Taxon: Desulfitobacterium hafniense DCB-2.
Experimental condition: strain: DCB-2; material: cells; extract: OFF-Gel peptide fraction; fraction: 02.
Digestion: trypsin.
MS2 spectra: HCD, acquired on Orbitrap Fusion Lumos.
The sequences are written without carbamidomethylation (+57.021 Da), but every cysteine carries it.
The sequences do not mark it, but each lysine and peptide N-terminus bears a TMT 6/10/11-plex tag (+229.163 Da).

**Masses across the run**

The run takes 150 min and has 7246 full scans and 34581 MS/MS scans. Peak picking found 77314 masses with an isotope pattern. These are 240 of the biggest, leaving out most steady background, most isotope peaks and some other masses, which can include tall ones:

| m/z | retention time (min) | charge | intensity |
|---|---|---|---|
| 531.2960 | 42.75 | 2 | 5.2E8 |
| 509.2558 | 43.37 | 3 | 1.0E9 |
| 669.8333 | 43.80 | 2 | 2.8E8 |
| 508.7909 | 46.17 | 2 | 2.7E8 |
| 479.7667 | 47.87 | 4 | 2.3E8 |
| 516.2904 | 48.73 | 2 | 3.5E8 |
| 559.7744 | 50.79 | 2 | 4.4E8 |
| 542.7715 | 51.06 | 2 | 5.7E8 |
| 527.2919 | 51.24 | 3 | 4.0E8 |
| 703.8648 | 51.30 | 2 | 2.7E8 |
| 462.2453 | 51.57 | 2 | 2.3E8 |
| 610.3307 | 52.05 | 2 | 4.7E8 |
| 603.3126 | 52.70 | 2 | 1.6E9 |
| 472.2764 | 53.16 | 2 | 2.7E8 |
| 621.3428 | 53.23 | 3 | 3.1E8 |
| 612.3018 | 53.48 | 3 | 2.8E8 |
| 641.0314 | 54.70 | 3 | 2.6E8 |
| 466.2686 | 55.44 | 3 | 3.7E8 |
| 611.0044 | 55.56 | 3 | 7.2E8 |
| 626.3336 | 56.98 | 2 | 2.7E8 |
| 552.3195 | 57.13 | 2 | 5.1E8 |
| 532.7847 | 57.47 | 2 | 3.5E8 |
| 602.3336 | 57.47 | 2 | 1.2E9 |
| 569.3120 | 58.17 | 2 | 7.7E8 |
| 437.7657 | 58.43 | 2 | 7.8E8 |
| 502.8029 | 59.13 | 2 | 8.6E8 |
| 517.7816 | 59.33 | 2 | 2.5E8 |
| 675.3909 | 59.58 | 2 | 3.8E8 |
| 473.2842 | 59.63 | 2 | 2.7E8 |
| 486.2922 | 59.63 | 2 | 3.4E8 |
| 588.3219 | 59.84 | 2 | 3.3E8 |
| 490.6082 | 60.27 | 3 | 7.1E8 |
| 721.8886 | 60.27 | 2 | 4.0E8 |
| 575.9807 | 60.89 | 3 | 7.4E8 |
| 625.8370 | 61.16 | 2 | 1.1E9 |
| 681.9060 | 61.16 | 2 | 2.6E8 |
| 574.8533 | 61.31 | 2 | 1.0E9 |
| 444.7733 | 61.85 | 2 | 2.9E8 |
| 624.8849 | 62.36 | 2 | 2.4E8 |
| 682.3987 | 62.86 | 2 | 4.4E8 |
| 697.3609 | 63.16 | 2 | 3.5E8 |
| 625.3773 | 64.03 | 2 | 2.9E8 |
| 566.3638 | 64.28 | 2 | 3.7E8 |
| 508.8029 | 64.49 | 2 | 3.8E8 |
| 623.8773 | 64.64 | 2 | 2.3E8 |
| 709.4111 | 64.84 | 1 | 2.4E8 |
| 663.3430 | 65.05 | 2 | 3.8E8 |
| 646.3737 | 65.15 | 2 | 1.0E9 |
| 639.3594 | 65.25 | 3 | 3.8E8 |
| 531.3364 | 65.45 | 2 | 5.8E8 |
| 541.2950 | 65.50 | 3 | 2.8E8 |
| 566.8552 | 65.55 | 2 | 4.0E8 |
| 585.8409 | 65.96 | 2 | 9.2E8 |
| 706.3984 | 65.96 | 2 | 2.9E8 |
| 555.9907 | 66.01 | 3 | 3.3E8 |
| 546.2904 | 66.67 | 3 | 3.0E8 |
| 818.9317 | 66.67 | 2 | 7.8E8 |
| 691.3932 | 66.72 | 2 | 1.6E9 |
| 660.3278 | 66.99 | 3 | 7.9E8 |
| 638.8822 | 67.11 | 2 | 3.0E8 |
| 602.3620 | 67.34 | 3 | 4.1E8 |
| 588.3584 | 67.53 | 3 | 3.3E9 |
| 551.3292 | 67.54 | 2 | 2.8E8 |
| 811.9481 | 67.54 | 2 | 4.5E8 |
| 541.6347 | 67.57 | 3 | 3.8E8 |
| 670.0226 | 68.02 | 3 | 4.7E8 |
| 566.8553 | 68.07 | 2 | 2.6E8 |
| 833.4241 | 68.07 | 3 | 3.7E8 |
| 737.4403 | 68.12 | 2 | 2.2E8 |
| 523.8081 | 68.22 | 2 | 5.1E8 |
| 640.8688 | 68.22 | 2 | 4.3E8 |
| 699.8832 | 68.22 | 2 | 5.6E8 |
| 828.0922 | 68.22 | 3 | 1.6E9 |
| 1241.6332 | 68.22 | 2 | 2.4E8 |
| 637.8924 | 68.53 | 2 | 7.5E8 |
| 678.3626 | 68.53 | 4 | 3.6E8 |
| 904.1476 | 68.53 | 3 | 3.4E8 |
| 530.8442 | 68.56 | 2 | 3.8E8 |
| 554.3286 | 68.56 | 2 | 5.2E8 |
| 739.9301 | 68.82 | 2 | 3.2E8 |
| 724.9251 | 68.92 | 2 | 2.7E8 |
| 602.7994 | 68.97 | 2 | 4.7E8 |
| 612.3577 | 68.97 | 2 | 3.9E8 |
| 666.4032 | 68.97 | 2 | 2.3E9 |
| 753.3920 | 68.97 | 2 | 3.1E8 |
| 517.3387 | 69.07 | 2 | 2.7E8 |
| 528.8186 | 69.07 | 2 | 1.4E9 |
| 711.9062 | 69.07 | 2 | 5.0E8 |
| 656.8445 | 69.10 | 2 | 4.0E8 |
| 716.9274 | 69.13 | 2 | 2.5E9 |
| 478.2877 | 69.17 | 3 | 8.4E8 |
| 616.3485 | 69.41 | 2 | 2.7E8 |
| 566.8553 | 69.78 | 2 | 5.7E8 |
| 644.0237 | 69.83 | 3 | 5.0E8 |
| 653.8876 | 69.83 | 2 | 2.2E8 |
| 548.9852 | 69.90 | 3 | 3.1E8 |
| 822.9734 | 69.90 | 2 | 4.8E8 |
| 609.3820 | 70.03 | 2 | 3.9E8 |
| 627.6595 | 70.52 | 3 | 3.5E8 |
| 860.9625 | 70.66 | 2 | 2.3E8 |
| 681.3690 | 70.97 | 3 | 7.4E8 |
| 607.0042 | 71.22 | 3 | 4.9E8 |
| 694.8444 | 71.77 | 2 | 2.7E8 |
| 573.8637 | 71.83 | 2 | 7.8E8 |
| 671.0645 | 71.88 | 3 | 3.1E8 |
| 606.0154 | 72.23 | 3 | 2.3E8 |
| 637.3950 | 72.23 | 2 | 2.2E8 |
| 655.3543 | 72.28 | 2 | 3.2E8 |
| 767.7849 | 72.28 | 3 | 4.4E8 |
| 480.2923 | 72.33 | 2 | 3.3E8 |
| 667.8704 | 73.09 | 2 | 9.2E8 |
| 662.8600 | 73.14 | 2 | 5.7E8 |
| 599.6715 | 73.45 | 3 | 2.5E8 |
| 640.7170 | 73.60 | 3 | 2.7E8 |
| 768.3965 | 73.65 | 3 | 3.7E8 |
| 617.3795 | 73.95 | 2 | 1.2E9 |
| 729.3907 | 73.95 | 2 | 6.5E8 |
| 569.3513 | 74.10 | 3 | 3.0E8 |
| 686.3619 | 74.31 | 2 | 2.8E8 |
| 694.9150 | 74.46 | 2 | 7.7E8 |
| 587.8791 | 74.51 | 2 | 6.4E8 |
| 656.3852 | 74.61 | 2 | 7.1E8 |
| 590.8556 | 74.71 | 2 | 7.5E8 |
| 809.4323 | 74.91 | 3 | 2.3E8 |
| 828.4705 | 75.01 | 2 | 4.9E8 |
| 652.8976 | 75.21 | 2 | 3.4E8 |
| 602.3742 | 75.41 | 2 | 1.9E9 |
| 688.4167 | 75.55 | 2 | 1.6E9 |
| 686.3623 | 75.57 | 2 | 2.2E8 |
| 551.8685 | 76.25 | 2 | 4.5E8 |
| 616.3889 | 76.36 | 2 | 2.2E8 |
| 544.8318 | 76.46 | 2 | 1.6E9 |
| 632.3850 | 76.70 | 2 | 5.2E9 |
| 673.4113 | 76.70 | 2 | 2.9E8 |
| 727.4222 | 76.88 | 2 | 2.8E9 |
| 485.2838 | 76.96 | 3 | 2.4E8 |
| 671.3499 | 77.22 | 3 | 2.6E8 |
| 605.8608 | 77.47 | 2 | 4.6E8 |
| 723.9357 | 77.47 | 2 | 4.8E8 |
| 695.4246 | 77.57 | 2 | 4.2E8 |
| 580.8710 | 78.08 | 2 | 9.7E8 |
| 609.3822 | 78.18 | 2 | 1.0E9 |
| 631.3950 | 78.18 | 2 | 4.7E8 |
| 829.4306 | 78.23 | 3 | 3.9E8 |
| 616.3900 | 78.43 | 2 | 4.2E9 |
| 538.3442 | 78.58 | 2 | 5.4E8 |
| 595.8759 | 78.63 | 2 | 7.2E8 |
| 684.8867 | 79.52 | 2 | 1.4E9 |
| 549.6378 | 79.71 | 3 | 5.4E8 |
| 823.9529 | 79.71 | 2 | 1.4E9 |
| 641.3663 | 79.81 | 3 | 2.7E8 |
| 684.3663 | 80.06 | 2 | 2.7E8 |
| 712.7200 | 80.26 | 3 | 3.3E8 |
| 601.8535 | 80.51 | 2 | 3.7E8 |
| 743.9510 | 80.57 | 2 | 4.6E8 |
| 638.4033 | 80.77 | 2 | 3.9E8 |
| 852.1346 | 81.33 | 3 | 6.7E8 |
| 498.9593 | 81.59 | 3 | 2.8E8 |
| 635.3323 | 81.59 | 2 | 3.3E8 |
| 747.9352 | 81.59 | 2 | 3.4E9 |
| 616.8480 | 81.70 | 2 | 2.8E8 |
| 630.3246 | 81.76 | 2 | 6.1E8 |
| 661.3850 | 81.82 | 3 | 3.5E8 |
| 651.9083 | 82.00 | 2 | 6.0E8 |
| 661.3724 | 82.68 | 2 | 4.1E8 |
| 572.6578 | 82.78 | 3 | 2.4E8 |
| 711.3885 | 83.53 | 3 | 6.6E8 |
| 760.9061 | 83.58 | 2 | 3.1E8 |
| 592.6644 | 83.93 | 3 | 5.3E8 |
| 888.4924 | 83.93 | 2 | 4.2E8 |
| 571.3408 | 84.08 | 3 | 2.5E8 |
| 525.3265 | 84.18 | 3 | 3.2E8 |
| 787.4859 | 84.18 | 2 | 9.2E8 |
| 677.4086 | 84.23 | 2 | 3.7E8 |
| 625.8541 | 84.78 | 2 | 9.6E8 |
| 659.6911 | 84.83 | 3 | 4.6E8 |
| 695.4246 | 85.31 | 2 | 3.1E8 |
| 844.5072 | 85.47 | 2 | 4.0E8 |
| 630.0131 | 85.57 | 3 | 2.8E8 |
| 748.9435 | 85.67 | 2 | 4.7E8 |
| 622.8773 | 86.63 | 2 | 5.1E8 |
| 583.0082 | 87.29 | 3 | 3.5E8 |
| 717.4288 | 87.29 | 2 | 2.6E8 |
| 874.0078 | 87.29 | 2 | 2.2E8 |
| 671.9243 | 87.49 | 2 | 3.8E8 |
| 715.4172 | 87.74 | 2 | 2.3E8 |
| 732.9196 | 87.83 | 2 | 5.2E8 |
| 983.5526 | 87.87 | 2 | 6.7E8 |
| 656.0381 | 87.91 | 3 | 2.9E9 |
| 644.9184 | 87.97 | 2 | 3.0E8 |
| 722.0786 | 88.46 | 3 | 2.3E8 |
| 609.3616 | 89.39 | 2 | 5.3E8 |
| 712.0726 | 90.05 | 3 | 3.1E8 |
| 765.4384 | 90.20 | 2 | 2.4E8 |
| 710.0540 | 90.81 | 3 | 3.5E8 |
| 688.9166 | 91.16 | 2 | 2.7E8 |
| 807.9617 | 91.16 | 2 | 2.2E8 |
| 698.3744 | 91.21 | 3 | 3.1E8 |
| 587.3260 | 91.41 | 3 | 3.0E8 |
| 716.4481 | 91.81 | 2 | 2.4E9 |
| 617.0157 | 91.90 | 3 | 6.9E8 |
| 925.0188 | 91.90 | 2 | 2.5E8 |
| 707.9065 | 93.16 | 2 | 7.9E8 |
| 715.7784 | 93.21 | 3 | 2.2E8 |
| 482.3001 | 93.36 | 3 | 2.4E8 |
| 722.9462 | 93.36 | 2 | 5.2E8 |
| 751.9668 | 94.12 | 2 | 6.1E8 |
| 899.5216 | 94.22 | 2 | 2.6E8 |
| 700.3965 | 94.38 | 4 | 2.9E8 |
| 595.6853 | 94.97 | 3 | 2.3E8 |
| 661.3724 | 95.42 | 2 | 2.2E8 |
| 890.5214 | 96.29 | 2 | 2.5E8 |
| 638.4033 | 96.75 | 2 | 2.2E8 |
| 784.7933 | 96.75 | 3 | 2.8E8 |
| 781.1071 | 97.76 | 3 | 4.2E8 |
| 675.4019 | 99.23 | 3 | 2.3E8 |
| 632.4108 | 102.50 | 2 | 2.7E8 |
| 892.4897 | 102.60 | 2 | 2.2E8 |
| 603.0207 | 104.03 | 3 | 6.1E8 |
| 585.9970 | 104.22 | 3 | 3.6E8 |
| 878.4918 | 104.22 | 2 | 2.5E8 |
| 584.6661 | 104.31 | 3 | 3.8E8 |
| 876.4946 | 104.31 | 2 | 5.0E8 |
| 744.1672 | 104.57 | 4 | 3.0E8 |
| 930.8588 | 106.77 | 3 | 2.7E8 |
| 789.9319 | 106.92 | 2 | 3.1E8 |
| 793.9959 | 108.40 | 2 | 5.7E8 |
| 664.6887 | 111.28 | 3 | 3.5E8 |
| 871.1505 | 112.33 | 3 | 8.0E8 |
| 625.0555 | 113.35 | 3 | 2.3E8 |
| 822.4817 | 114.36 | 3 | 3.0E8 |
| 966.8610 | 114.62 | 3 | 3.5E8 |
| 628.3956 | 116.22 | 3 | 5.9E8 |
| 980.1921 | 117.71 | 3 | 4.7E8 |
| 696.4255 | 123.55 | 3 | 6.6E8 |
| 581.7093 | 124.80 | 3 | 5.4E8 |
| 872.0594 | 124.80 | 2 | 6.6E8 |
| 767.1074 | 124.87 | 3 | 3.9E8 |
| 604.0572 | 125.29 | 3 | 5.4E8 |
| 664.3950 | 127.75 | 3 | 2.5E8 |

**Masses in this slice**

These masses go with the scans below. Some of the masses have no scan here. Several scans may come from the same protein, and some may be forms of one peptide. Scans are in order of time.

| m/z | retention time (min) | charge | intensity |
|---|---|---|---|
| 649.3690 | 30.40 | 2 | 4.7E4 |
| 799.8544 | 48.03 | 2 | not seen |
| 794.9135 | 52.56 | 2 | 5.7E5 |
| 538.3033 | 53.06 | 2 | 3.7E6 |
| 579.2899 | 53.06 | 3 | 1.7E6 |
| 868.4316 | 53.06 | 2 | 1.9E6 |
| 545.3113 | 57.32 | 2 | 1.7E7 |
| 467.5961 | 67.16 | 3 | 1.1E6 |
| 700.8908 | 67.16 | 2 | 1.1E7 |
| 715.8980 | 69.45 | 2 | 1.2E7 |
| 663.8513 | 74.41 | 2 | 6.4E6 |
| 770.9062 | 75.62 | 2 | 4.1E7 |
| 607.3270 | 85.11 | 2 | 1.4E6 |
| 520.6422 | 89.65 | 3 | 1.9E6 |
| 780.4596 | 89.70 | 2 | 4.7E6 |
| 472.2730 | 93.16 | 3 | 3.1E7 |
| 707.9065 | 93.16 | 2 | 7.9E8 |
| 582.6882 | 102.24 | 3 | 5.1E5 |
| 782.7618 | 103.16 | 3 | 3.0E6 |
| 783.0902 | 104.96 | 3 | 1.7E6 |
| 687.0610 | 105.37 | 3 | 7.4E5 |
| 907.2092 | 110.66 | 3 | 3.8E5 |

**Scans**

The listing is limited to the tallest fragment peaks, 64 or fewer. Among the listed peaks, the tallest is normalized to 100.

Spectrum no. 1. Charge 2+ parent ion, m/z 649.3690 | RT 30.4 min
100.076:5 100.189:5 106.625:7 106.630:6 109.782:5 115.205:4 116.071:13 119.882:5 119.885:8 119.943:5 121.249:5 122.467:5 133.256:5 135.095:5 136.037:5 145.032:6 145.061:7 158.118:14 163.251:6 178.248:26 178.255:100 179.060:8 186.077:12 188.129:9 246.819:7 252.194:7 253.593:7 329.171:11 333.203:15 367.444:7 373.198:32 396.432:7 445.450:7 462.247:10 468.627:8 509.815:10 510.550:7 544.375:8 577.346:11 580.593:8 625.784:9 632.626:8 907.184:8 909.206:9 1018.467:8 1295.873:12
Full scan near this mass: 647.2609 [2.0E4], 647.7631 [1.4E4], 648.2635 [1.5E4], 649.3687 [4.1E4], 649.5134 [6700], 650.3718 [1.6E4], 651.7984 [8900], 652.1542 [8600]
Peptide: none found

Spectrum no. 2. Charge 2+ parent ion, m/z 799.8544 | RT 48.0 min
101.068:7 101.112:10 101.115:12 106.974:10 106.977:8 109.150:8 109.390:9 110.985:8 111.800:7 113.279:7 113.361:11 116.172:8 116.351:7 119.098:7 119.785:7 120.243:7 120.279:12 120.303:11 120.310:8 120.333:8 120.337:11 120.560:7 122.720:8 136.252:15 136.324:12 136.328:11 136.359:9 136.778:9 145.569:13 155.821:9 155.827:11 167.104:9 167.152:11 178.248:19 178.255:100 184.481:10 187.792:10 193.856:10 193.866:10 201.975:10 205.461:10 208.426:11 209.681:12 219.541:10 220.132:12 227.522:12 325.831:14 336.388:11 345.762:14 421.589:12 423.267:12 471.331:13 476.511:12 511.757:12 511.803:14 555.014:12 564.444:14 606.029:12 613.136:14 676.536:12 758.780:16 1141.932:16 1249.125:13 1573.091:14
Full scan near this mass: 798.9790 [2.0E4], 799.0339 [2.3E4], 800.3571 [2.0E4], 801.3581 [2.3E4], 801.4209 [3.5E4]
Peptide: no reliable match

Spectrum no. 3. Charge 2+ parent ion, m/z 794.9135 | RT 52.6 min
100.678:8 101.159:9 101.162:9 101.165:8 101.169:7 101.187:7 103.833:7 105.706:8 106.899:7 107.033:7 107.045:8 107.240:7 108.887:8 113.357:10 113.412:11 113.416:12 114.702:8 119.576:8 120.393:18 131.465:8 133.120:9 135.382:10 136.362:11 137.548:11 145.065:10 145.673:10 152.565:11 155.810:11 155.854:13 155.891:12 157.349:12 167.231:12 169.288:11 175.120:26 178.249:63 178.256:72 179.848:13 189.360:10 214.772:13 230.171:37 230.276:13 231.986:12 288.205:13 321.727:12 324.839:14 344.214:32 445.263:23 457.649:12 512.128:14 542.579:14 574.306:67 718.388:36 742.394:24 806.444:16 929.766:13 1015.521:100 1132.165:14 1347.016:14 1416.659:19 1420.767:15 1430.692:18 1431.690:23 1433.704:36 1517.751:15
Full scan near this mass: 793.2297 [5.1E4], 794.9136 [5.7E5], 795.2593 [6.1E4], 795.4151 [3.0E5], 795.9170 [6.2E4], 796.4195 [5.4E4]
Peptide: NTEPAEGTSANIR
Estimated confidence: almost certain
Protein: Prokaryotic membrane lipoprotein lipid attachment site profile (Dhaf_1643, B8FPG4)
Annotation:
175.120 → y1
230.171 → cleaved tag
288.205 → y2
344.214 → b1
445.263 → b2
574.306 → b3
718.388 → y7
742.394 → b5
1015.521 → y10

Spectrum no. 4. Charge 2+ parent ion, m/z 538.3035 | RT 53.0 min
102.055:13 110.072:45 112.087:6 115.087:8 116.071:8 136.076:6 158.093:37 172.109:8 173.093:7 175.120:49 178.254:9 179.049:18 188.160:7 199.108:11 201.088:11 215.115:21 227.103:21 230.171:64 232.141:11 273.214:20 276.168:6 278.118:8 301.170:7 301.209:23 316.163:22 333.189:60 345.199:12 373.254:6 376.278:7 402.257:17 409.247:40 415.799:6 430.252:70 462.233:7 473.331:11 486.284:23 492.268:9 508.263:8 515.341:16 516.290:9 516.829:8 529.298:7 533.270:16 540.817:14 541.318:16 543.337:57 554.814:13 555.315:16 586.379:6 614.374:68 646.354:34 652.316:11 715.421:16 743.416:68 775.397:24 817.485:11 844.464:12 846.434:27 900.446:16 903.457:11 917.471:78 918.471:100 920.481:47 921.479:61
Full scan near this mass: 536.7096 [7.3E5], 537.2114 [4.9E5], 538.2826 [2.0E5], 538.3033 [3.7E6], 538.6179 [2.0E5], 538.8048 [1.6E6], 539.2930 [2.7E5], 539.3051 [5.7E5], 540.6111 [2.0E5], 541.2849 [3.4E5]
Peptide: AEIAETGR
Estimated confidence: almost certain
Protein: Transcriptional regulator, TetR family (Dhaf_1692, B8FPS4)
Annotation:
102.055 → imm. E
112.087 → imm. R-NH3
158.093 → y1-NH3
173.093 → internal AE-CO
175.120 → y1
201.088 → internal AE
215.115 → y2-NH3
230.171 → cleaved tag
232.141 → y2
273.214 → a1
301.209 → b1
316.163 → y3-NH3
333.189 → y3
402.257 → a2
430.252 → b2
462.233 → y4
515.341 → a3
529.298 → parent-H2O²⁺
533.270 → y5
543.337 → b3
586.379 → a4
614.374 → b4
646.354 → y6
715.421 → a5
743.416 → b5
775.397 → y7
844.464 → b6

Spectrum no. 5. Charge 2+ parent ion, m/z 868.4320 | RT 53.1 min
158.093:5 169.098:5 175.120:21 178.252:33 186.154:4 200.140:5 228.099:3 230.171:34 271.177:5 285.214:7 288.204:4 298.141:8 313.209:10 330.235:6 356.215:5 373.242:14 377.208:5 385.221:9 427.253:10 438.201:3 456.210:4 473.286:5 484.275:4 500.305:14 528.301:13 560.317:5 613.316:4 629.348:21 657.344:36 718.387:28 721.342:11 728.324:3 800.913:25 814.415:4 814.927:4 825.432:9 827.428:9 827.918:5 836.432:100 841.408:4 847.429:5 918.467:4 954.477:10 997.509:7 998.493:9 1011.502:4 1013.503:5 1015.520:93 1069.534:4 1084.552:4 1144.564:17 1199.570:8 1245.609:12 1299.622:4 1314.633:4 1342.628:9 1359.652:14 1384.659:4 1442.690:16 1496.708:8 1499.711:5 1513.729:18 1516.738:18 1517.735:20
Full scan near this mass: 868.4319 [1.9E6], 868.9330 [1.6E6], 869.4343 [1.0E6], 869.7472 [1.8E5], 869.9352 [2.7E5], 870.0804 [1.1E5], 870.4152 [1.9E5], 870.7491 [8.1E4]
Against scan 3, this peptide measures about 147.04 Da heavier. Recurring here: scan 3's y1, y2, y7 and y10. Shifted by that mass: that scan's b3 to 721.342 (b4 here).
Peptide: M[+15.9949]NTEPAEGTSANIR
Estimated confidence: almost certain
Protein: Prokaryotic membrane lipoprotein lipid attachment site profile (Dhaf_1643, B8FPG4)
Annotation:
158.093 → y1-NH3
175.120 → y1
230.171 → cleaved tag
271.177 → y2-NH3
288.204 → y2
298.141 → internal EPA
377.208 → b1
385.221 → y3-NH3
427.253 → b2-CH4SO
456.210 → internal PAEGT
473.286 → y4
528.301 → b3-CH4SO
560.317 → y5
657.344 → b4-CH4SO
718.387 → y7
721.342 → b4
825.432 → b6-CH4SO
836.432 → parent-CH4SO²⁺
847.429 → y8
918.467 → y9
954.477 → b7-CH4SO
997.509 → y10-H2O
998.493 → y10-NH3
1011.502 → b8-CH4SO
1015.520 → y10
1144.564 → y11
1245.609 → y12
1342.628 → y13-NH3
1359.652 → y13
1384.659 → b12-CH4SO

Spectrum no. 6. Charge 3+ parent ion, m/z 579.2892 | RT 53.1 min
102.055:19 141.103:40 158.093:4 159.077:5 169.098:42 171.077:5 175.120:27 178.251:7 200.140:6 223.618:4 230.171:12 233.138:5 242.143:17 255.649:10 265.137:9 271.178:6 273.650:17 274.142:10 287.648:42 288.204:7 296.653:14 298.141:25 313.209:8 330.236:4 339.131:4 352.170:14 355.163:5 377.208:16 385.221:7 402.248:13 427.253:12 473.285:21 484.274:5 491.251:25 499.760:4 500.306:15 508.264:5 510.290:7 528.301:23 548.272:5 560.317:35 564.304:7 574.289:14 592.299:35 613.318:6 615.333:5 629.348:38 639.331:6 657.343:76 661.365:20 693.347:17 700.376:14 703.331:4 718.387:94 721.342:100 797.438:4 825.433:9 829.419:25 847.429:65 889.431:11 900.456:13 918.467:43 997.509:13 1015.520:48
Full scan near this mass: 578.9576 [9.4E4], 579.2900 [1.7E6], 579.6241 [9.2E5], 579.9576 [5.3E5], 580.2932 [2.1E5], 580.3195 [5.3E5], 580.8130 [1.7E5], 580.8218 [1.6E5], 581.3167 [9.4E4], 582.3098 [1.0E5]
Same neutral mass as scan 5, in a different charge state and at about the same time. Shared peaks include scan 5's y1, y2, y4, y5, y7, y8, y9 and y10.
Peptide: M[+15.9949]NTEPAEGTSANIR
Estimated confidence: almost certain
Protein: Prokaryotic membrane lipoprotein lipid attachment site profile (Dhaf_1643, B8FPG4)
Annotation:
102.055 → imm. E
141.103 → internal PA-CO
158.093 → y1-NH3
159.077 → internal GT
169.098 → internal PA
175.120 → y1
230.171 → cleaved tag
271.178 → y2-NH3
288.204 → y2
298.141 → internal EPA
355.163 → internal PAEG
377.208 → b1
385.221 → y3-NH3
402.248 → y3
427.253 → b2-CH4SO
473.285 → y4
491.251 → b2
508.264 → y10²⁺
528.301 → b3-CH4SO
560.317 → y5
564.304 → a3
574.289 → b3-H2O
592.299 → b3
657.343 → b4-CH4SO
661.365 → y6
693.347 → a4
700.376 → y7-H2O
703.331 → b4-H2O
718.387 → y7
721.342 → b4
825.433 → b6-CH4SO
829.419 → y8-H2O
847.429 → y8
889.431 → b6
900.456 → y9-H2O
918.467 → y9
997.509 → y10-H2O
1015.520 → y10

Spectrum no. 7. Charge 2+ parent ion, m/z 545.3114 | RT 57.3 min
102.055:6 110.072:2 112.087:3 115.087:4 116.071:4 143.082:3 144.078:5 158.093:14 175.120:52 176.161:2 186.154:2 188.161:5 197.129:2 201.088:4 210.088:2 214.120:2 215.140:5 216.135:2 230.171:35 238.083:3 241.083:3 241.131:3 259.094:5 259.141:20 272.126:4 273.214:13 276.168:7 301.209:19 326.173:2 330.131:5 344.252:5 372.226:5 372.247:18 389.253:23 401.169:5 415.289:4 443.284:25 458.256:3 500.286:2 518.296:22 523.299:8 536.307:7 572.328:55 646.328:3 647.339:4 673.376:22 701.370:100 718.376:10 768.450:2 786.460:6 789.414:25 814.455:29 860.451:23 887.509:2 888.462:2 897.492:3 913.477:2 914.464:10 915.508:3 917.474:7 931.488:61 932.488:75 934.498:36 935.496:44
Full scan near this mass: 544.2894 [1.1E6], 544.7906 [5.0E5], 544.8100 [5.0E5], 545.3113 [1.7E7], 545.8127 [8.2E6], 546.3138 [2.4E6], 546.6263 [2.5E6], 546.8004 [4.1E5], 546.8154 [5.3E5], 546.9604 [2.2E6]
Peptide: AAAEELTR
Estimated confidence: almost certain
Protein: NAD-dependent glycerol-3-phosphate dehydrogenase domain protein (Dhaf_0154, B8FZD9)
Annotation:
102.055 → imm. E
112.087 → imm. R-NH3
115.087 → internal AA-CO
143.082 → internal AA
158.093 → y1-NH3
175.120 → y1
197.129 → internal LT-H2O
201.088 → internal AE
215.140 → internal LT
230.171 → cleaved tag
241.083 → internal EE-H2O
259.094 → internal EE
259.141 → y2-NH3
272.126 → internal AAE
273.214 → a1
276.168 → y2
301.209 → b1
330.131 → internal AEE
344.252 → a2
372.226 → y3-NH3
372.247 → b2
389.253 → y3
401.169 → internal AAEE
415.289 → a3
443.284 → b3
500.286 → y4-H2O
518.296 → y4
536.307 → parent-H2O²⁺
572.328 → b4
647.339 → y5
673.376 → a5
701.370 → b5
718.376 → y6
786.460 → a6
789.414 → y7
814.455 → b6
887.509 → a7
897.492 → b7-H2O
915.508 → b7

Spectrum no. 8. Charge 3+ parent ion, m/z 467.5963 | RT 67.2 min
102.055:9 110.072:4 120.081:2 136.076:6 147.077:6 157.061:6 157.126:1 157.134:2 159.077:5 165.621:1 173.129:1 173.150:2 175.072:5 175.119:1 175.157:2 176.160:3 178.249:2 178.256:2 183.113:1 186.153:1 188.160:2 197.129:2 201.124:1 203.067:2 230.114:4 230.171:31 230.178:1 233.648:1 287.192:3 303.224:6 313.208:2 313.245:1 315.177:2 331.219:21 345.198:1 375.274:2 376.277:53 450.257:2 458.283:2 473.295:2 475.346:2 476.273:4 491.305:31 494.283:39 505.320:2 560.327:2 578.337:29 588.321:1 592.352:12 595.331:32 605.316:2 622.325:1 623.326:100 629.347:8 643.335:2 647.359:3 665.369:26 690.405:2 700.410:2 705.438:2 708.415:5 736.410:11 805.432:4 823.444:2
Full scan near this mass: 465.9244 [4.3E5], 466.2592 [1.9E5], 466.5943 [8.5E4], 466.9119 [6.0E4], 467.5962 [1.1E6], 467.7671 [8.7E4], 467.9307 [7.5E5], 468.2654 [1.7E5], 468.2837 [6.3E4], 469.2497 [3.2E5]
Peptide: TYEISSDK
Estimated confidence: almost certain
Protein: YbbR family protein (Dhaf_0833, B8FX10)
Annotation:
102.055 → imm. E
136.076 → imm. Y
147.077 → internal SS-CO
157.061 → internal SS-H2O
173.129 → internal IS-CO
175.072 → internal SS
183.113 → internal IS-H2O
201.124 → internal IS
203.067 → internal SD
230.171 → cleaved tag
303.224 → a1
331.219 → b1
376.277 → y1
473.295 → y2-H2O
476.273 → b2-H2O
491.305 → y2
494.283 → b2
560.327 → y3-H2O
578.337 → y3
595.331 → a3
605.316 → b3-H2O
623.326 → b3
647.359 → y4-H2O
665.369 → y4
708.415 → a4
736.410 → b4
805.432 → b5-H2O
823.444 → b5

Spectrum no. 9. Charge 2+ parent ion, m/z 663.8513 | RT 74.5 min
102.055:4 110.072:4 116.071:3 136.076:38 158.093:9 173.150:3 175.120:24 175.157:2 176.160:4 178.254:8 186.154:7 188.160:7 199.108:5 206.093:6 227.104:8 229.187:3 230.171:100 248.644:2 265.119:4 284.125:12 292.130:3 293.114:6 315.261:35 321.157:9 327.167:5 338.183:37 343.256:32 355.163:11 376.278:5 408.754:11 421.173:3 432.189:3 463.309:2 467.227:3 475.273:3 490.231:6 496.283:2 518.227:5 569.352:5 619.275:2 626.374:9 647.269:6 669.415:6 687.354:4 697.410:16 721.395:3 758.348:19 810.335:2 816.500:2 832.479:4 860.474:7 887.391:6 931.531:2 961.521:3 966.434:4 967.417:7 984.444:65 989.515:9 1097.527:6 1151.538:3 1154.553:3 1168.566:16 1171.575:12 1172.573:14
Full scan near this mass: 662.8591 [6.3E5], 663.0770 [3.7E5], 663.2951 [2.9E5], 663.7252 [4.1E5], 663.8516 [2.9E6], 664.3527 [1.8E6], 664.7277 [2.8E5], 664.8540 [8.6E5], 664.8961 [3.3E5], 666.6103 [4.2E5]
Peptide: LPEGAYEYR
Estimated confidence: almost certain
Protein: Prokaryotic membrane lipoprotein lipid attachment site profile (Dhaf_1643, B8FPG4)
Annotation:
102.055 → imm. E
136.076 → imm. Y
158.093 → y1-NH3
175.120 → y1
199.108 → internal PE-CO
227.104 → internal PE
230.171 → cleaved tag
265.119 → internal YE-CO
284.125 → internal PEG
292.130 → internal GAY
293.114 → internal YE
315.261 → a1
321.157 → y2-NH3
338.183 → y2
343.256 → b1
355.163 → internal PEGA
421.173 → internal EGAY
467.227 → y3
518.227 → internal PEGAY
569.352 → b3
626.374 → b4
647.269 → internal PEGAYE
669.415 → a5
697.410 → b5
758.348 → y6
832.479 → a6
860.474 → b6
887.391 → y7
961.521 → a7
966.434 → y8-H2O
967.417 → y8-NH3
984.444 → y8
989.515 → b7

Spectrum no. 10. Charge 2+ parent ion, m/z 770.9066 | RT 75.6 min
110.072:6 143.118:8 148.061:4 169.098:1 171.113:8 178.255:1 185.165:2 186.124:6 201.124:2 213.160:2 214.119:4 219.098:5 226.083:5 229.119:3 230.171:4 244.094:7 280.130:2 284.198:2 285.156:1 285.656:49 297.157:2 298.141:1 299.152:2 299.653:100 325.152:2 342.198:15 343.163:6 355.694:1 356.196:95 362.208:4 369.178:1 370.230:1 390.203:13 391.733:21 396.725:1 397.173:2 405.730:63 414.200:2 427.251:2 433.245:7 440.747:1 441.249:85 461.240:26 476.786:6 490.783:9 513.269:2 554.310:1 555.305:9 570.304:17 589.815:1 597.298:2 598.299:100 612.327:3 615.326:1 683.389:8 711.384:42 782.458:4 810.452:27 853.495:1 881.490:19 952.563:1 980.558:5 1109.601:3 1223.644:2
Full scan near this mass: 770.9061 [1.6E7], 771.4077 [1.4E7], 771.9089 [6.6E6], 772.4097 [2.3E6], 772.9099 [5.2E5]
Peptide: CAHLVAVENVAE
Estimated confidence: almost certain
Protein: Large ribosomal subunit protein uL30 (rpmD, B8G1Y4)
Annotation:
110.072 → imm. H
143.118 → internal VA-CO
148.061 → y1
171.113 → internal VA
185.165 → internal LV-CO
186.124 → internal NV-CO
201.124 → internal VE-CO
213.160 → internal LV
214.119 → internal NV
219.098 → y2
226.083 → internal EN-H2O
229.119 → internal VE
230.171 → cleaved tag
244.094 → internal EN
284.198 → internal LVA
285.156 → internal NVA
325.152 → internal VEN-H2O
343.163 → internal VEN
362.208 → a1
390.203 → b1
414.200 → y4-H2O
433.245 → a2
441.249 → b6²⁺
461.240 → b2
490.783 → b7²⁺
555.305 → b8²⁺
570.304 → a3
598.299 → b3
612.327 → b9²⁺
683.389 → a4
711.384 → b4
782.458 → a5
810.452 → b5
853.495 → a6
881.490 → b6
952.563 → a7
980.558 → b7
1109.601 → b8
1223.644 → b9

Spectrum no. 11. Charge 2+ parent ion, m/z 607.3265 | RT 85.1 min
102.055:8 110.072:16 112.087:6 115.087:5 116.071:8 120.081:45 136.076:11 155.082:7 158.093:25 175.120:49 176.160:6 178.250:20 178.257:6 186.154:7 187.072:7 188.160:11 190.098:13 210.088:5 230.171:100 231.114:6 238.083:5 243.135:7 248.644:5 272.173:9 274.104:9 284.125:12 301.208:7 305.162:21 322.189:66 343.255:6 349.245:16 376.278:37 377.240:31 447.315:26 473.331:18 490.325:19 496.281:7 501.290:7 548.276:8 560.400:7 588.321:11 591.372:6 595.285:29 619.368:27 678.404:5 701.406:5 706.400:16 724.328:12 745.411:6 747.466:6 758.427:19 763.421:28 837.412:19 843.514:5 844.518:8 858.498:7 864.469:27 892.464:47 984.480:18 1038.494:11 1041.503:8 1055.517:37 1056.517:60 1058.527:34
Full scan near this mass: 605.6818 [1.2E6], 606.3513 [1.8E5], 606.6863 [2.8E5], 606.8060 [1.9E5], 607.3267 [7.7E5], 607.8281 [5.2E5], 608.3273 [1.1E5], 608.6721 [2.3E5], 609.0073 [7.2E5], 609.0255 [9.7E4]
Peptide: FLESGEFR
Estimated confidence: almost certain
Protein: Stage 0 sporulation protein A homolog (Dhaf_4674, B8FXS0)
Annotation:
102.055 → imm. E
112.087 → imm. R-NH3
120.081 → imm. F
158.093 → y1-NH3
175.120 → y1
187.072 → internal GE
230.171 → cleaved tag
243.135 → internal LE
274.104 → internal ESG
305.162 → y2-NH3
322.189 → y2
349.245 → a1
377.240 → b1
490.325 → b2
591.372 → a3
595.285 → y5
619.368 → b3
678.404 → a4
706.400 → b4
724.328 → y6
745.411 → b5-H2O
763.421 → b5
837.412 → y7
864.469 → a6
892.464 → b6

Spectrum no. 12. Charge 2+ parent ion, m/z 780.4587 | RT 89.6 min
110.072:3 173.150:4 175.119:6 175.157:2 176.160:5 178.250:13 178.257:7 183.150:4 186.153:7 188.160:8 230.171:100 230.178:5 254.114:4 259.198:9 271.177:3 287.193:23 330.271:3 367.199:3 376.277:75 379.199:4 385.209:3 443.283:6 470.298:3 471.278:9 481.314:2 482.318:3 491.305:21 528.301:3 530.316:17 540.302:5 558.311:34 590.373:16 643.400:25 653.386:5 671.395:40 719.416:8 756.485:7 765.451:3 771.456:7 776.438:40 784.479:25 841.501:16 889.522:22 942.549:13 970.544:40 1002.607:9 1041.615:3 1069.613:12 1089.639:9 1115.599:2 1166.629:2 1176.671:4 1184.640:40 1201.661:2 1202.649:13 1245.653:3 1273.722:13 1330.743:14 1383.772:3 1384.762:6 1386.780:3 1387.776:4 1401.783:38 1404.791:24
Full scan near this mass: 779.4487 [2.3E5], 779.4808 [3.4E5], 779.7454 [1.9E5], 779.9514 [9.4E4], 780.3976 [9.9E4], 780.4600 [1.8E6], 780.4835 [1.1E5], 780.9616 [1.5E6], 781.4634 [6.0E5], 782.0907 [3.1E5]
Peptide: GPSSLLGEVDK
Estimated confidence: almost certain
Protein: YbbR family protein (Dhaf_0833, B8FX10)
Annotation:
230.171 → cleaved tag
259.198 → a1
287.193 → b1
376.277 → y1
385.209 → internal PSSL
443.283 → a3
471.278 → b3
491.305 → y2
530.316 → a4
540.302 → b4-H2O
558.311 → b4
590.373 → y3
643.400 → a5
653.386 → b5-H2O
671.395 → b5
719.416 → y4
756.485 → a6
771.456 → parent-H2O²⁺
776.438 → y5
784.479 → b6
841.501 → b7
889.522 → y6
942.549 → a8
970.544 → b8
1002.607 → y7
1041.615 → a9
1069.613 → b9
1089.639 → y8
1166.629 → b10-H2O
1176.671 → y9
1184.640 → b10
1273.722 → y10

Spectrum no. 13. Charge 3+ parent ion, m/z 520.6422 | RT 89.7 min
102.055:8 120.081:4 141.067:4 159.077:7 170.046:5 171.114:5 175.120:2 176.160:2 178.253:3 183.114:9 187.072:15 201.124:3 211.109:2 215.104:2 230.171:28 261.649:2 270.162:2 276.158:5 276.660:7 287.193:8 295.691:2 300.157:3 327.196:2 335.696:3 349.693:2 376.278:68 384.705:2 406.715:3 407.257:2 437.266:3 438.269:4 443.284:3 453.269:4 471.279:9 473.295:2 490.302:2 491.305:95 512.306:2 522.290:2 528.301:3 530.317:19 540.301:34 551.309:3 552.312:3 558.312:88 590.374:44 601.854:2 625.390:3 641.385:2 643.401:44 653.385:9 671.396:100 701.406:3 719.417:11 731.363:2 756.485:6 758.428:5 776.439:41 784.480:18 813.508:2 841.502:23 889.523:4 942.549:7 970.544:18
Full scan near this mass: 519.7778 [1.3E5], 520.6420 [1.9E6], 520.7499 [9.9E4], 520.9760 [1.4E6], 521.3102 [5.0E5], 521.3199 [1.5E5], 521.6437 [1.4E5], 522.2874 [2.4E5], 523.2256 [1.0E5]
Same neutral mass as scan 12, at another charge and at about the same time. Recurring here: that scan's b7, b8, y1, y2, y3, y4, y5 and y6.
Peptide: GPSSLLGEVDK
Estimated confidence: almost certain
Protein: YbbR family protein (Dhaf_0833, B8FX10)
Annotation:
102.055 → imm. E
159.077 → internal GE-CO
171.114 → internal LG
183.114 → internal SL-H2O
187.072 → internal GE
201.124 → internal SL
215.104 → internal VD
230.171 → cleaved tag
287.193 → b1
295.691 → y3²⁺
300.157 → internal LGE
376.278 → y1
443.284 → a3
453.269 → b3-H2O
471.279 → b3
473.295 → y2-H2O
491.305 → y2
530.317 → a4
540.301 → b4-H2O
558.312 → b4
590.374 → y3
643.401 → a5
653.385 → b5-H2O
671.396 → b5
701.406 → y4-H2O
719.417 → y4
756.485 → a6
758.428 → y5-H2O
776.439 → y5
784.480 → b6
813.508 → a7
841.502 → b7
889.523 → y6
942.549 → a8
970.544 → b8

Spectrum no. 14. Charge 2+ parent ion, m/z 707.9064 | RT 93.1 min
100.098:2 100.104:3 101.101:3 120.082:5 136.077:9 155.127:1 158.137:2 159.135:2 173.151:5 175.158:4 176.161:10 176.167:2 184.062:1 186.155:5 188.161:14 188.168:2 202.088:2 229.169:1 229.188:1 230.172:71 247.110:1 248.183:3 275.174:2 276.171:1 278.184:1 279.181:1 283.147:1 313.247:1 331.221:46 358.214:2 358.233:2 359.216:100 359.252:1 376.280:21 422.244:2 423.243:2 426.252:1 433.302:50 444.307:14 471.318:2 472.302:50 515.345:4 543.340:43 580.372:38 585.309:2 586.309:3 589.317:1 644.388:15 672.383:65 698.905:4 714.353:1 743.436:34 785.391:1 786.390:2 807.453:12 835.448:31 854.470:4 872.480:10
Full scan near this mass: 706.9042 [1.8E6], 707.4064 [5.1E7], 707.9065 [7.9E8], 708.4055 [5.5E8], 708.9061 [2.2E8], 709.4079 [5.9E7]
Peptide: ELAEYFGK
Estimated confidence: almost certain
Protein: Small ribosomal subunit protein uS9 (rpsI, B8FW05)
Annotation:
120.082 → imm. F
136.077 → imm. Y
230.172 → cleaved tag
331.221 → a1
359.216 → b1
359.252 → y1-NH3
376.280 → y1
433.302 → y2
444.307 → a2
472.302 → b2
515.345 → a3
543.340 → b3
580.372 → y3
644.388 → a4
672.383 → b4
698.905 → parent-H2O²⁺
743.436 → y4
807.453 → a5
835.448 → b5
854.470 → y5-H2O
872.480 → y5

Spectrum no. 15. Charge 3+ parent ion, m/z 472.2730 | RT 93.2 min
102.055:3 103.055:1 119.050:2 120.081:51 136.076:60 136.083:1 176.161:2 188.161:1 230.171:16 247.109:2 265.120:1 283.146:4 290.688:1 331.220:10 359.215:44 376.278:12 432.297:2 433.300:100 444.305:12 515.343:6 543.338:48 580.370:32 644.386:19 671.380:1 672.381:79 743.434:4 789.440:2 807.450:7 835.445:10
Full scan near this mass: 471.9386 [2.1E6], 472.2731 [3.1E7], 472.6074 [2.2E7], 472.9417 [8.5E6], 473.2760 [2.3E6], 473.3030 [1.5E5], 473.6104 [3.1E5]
Same neutral mass as scan 14, at another charge and at about the same time. Recurring here: scan 14's b1, b3, b4, b5, y1, y2, y3 and y4.
Peptide: ELAEYFGK
Estimated confidence: almost certain
Protein: Small ribosomal subunit protein uS9 (rpsI, B8FW05)
Annotation:
102.055 → imm. E
120.081 → imm. F
136.076 → imm. Y
230.171 → cleaved tag
290.688 → y3²⁺
331.220 → a1
359.215 → b1
376.278 → y1
433.300 → y2
444.305 → a2
515.343 → a3
543.338 → b3
580.370 → y3
644.386 → a4
672.381 → b4
743.434 → y4
807.450 → a5
835.445 → b5

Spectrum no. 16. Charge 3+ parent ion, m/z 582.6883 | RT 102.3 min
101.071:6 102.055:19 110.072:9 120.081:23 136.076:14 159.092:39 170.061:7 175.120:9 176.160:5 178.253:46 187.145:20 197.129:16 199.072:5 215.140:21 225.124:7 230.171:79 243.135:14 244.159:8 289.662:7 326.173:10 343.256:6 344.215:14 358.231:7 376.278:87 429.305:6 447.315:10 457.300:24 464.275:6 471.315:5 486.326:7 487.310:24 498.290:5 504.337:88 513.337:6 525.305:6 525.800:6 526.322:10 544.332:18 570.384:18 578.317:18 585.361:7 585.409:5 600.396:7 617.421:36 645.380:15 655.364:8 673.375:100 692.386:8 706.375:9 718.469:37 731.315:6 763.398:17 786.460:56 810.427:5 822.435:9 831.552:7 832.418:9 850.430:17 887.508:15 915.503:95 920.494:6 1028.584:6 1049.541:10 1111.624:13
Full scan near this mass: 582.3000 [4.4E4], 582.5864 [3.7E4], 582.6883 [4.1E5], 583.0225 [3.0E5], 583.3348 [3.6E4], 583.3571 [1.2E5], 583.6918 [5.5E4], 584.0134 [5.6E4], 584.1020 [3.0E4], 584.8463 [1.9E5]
Peptide: NLSELEITLQK
Estimated confidence: almost certain
Protein: Stage 0 sporulation protein A homolog (Dhaf_4674, B8FXS0)
Annotation:
101.071 → imm. Q
102.055 → imm. E
187.145 → internal IT-CO
197.129 → internal IT-H2O
215.140 → internal IT
225.124 → internal EL-H2O
230.171 → cleaved tag
243.135 → internal EL
244.159 → y2-NH3²⁺
344.215 → b1
376.278 → y1
429.305 → a2
457.300 → b2
486.326 → y2-H2O
487.310 → y2-NH3
504.337 → y2
526.322 → b3-H2O
544.332 → b3
600.396 → y3-NH3
617.421 → y3
645.380 → y9²⁺
655.364 → b4-H2O
673.375 → b4
718.469 → y4
786.460 → b5
831.552 → y5
887.508 → a6
915.503 → b6
1028.584 → b7
1111.624 → b8-H2O

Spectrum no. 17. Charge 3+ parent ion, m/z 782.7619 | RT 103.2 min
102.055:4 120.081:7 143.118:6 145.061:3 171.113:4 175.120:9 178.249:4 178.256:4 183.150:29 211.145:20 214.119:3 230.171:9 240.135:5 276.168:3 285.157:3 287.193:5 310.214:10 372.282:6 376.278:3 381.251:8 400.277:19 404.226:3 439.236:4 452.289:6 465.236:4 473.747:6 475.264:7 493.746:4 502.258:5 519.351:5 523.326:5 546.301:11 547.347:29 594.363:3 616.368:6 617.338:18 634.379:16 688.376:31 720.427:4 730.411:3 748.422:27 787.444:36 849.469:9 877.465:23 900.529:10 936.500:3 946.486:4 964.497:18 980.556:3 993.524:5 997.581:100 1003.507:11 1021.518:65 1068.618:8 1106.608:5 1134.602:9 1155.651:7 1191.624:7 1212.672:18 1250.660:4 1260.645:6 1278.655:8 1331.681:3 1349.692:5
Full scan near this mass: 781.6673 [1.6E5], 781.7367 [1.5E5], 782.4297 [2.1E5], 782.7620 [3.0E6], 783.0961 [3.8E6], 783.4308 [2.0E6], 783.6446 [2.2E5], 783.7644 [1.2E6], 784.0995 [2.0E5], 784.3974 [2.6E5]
Peptide: GLFSNESGLGSAPIVAAAAQTR
Estimated confidence: almost certain
Protein: Amino acid carrier protein (Dhaf_4884, B8G0E2)
Annotation:
102.055 → imm. E
120.081 → imm. F
143.118 → internal GL-CO
145.061 → internal SG
171.113 → internal GL
175.120 → y1
183.150 → internal PI-CO
211.145 → internal PI
214.119 → internal AAA
230.171 → cleaved tag
276.168 → y2
285.157 → internal AAAA
287.193 → b1
310.214 → internal PIV
372.282 → a2
381.251 → internal APIV
400.277 → b2
404.226 → y3
452.289 → internal PIVAA
475.264 → y4
519.351 → a3
523.326 → internal PIVAAA
546.301 → y5
547.347 → b3
616.368 → b4-H2O
617.338 → y6
634.379 → b4
688.376 → y7
720.427 → a5
730.411 → b5-H2O
748.422 → b5
787.444 → y8
849.469 → a6
877.465 → b6
900.529 → y9
936.500 → a7
946.486 → b7-H2O
964.497 → b7
980.556 → y10-NH3
993.524 → a8
997.581 → y10
1003.507 → b8-H2O
1021.518 → b8
1068.618 → y11
1106.608 → a9
1134.602 → b9
1155.651 → y12
1191.624 → b10
1212.672 → y13
1250.660 → a11
1260.645 → b11-H2O
1278.655 → b11
1331.681 → b12-H2O
1349.692 → b12

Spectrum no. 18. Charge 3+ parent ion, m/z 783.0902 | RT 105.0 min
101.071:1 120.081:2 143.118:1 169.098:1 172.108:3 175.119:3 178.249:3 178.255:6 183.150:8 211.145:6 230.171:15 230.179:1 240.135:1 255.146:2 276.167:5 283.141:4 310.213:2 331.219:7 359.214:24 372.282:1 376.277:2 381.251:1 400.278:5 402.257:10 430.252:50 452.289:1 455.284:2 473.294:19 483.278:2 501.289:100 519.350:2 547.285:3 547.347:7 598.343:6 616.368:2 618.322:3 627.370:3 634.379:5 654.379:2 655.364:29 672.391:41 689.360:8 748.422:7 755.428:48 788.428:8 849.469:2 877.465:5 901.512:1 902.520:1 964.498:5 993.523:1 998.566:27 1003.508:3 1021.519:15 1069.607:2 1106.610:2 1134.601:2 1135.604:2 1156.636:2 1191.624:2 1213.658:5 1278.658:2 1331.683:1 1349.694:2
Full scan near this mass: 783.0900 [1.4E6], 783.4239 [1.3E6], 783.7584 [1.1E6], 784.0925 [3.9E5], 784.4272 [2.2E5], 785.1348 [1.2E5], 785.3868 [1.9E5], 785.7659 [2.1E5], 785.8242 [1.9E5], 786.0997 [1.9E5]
Compared with scan 17, the neutral mass is about 0.98 Da heavier. Recurring here: that scan's b7, b8, b9, b10, b11, b12, y1 and y2. Moved by the same mass: scan 17's y5 to 547.285, y6 to 618.322, y7 to 689.360, y8 to 788.428, y9 to 901.512.
Peptide: GLFSNESGLGSAPIVAAAAQ[+0.9840]TR
Estimated confidence: highly likely
Protein: Amino acid carrier protein (Dhaf_4884, B8G0E2)
Annotation:
120.081 → imm. F
175.119 → y1
230.171 → cleaved tag
276.167 → y2
310.213 → internal PIV
372.282 → a2
381.251 → internal APIV
400.278 → b2
452.289 → internal PIVAA
519.350 → a3
547.285 → y5
547.347 → b3
616.368 → b4-H2O
618.322 → y6
634.379 → b4
655.364 → y14-NH3²⁺
689.360 → y7
748.422 → b5
788.428 → y8
849.469 → a6
877.465 → b6
901.512 → y9
902.520 → y9 isotope
964.498 → b7
993.523 → a8
998.566 → y10
1003.508 → b8-H2O
1021.519 → b8
1069.607 → y11
1106.610 → a9
1134.601 → b9
1135.604 → b9 isotope
1156.636 → y12
1191.624 → b10
1213.658 → y13
1278.658 → b11
1331.683 → b12-H2O
1349.694 → b12

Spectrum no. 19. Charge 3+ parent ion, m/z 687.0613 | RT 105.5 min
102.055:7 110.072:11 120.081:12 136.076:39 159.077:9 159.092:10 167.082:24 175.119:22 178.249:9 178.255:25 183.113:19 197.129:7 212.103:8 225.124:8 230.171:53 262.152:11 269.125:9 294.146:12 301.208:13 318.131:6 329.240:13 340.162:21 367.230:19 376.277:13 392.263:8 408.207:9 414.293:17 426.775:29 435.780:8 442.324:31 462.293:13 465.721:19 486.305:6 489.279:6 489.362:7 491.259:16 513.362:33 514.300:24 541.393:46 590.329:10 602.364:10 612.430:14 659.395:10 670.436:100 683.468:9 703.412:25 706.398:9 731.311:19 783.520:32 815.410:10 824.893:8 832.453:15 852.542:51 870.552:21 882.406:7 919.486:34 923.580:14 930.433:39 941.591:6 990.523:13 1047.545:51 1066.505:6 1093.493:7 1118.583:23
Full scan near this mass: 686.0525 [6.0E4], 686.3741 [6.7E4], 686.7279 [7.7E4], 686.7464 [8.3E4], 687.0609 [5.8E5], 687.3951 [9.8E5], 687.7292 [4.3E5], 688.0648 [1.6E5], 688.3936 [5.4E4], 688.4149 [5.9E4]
Peptide: VLVELSAAGASETLQVSR
Estimated confidence: almost certain
Protein: YbbR family protein (Dhaf_0833, B8FX10)
Annotation:
102.055 → imm. E
159.077 → internal SA
175.119 → y1
230.171 → cleaved tag
262.152 → y2
318.131 → internal SET
329.240 → b1
442.324 → b2
489.279 → y4
541.393 → b3
602.364 → y5
670.436 → b4
703.412 → y6
783.520 → b5
832.453 → y7
852.542 → b6-H2O
870.552 → b6
919.486 → y8
923.580 → b7-H2O
941.591 → b7
990.523 → y9
1047.545 → y10
1118.583 → y11

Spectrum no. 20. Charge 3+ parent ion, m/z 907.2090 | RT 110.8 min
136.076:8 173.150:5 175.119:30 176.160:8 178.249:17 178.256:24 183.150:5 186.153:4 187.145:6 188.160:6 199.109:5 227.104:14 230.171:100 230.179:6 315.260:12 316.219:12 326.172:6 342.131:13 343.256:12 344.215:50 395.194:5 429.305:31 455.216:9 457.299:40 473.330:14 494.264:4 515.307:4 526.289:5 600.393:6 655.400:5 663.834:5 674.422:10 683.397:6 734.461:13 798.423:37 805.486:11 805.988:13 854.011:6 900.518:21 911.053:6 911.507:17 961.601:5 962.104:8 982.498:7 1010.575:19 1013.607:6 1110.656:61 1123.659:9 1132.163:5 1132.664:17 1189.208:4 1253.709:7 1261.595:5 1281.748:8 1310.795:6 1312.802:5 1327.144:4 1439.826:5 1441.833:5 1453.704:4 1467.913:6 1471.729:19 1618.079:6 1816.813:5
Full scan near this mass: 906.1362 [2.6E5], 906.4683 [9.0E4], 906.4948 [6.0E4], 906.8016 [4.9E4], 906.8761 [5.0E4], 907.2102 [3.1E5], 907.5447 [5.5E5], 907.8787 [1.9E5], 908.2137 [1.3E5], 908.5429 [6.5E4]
Peptide: NLPEDLVLEKPLPEVSVTIR
Estimated confidence: almost certain
Protein: YbbR family protein (Dhaf_0833, B8FX10)
Annotation:
175.119 → y1
199.109 → internal PE-CO
227.104 → internal PE
230.171 → cleaved tag
316.219 → a1
326.172 → internal PEV
342.131 → internal PED
344.215 → b1
429.305 → a2
455.216 → internal LPED
457.299 → b2
600.393 → internal LEK
655.400 → a4
674.422 → y6
683.397 → b4
734.461 → y11²⁺
798.423 → b5
805.486 → b10²⁺
805.988 → b10²⁺ isotope
854.011 → b11²⁺
900.518 → y8
911.507 → b6
961.601 → y15²⁺
962.104 → y15²⁺ isotope
1010.575 → b7
1013.607 → y9
1110.656 → y10
1123.659 → b8
1132.163 → y18²⁺
1467.913 → y11

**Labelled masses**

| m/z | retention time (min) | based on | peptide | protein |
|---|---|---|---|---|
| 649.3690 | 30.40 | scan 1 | no label | - |
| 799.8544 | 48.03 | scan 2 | no label | - |
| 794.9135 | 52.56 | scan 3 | NTEPAEGTSANIR | Prokaryotic membrane lipoprotein lipid attachment site profile (B8FPG4) |
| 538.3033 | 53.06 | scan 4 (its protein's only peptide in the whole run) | AEIAETGR | Transcriptional regulator, TetR family (B8FPS4) (rests on one peptide) |
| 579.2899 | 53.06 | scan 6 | M[+15.9949]NTEPAEGTSANIR | Prokaryotic membrane lipoprotein lipid attachment site profile (B8FPG4) |
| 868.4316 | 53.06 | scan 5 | M[+15.9949]NTEPAEGTSANIR | Prokaryotic membrane lipoprotein lipid attachment site profile (B8FPG4) |
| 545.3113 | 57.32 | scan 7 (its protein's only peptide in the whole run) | AAAEELTR | NAD-dependent glycerol-3-phosphate dehydrogenase domain protein (B8FZD9) (rests on one peptide) |
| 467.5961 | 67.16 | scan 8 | TYEISSDK | YbbR family protein (B8FX10) |
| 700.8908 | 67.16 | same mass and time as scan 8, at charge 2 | TYEISSDK | YbbR family protein (B8FX10) |
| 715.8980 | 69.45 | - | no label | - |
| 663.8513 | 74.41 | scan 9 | LPEGAYEYR | Prokaryotic membrane lipoprotein lipid attachment site profile (B8FPG4) |
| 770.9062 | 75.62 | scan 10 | CAHLVAVENVAE | rpmD |
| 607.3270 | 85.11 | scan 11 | FLESGEFR | Stage 0 sporulation protein A homolog (B8FXS0) |
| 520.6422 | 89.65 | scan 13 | GPSSLLGEVDK | YbbR family protein (B8FX10) |
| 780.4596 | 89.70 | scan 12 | GPSSLLGEVDK | YbbR family protein (B8FX10) |
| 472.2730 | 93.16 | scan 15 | ELAEYFGK | rpsI |
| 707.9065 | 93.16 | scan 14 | ELAEYFGK | rpsI |
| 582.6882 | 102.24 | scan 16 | NLSELEITLQK | Stage 0 sporulation protein A homolog (B8FXS0) |
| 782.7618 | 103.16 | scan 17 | GLFSNESGLGSAPIVAAAAQTR | Amino acid carrier protein (B8G0E2) |
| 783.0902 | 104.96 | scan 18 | GLFSNESGLGSAPIVAAAAQ[+0.9840]TR | Amino acid carrier protein (B8G0E2) |
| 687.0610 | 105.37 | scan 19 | VLVELSAAGASETLQVSR | YbbR family protein (B8FX10) |
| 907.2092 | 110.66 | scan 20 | NLPEDLVLEKPLPEVSVTIR | YbbR family protein (B8FX10) |

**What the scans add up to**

- Scans 3, 5, 6 and 9: 3 peptides of Prokaryotic membrane lipoprotein lipid attachment site profile (Dhaf_1643, B8FPG4). These scans cover residues 118-131 and 297-305 of its 427 residues.
- Scans 8, 12, 13, 19 and 20: 4 peptides of YbbR family protein (Dhaf_0833, B8FX10). These scans cover residues 157-185, 286-293 and 332-351 of its 437 residues.
- Scans 11 and 16: 2 peptides of Stage 0 sporulation protein A homolog (Dhaf_4674, B8FXS0). These scans cover residues 108-118 and 260-267 of its 463 residues.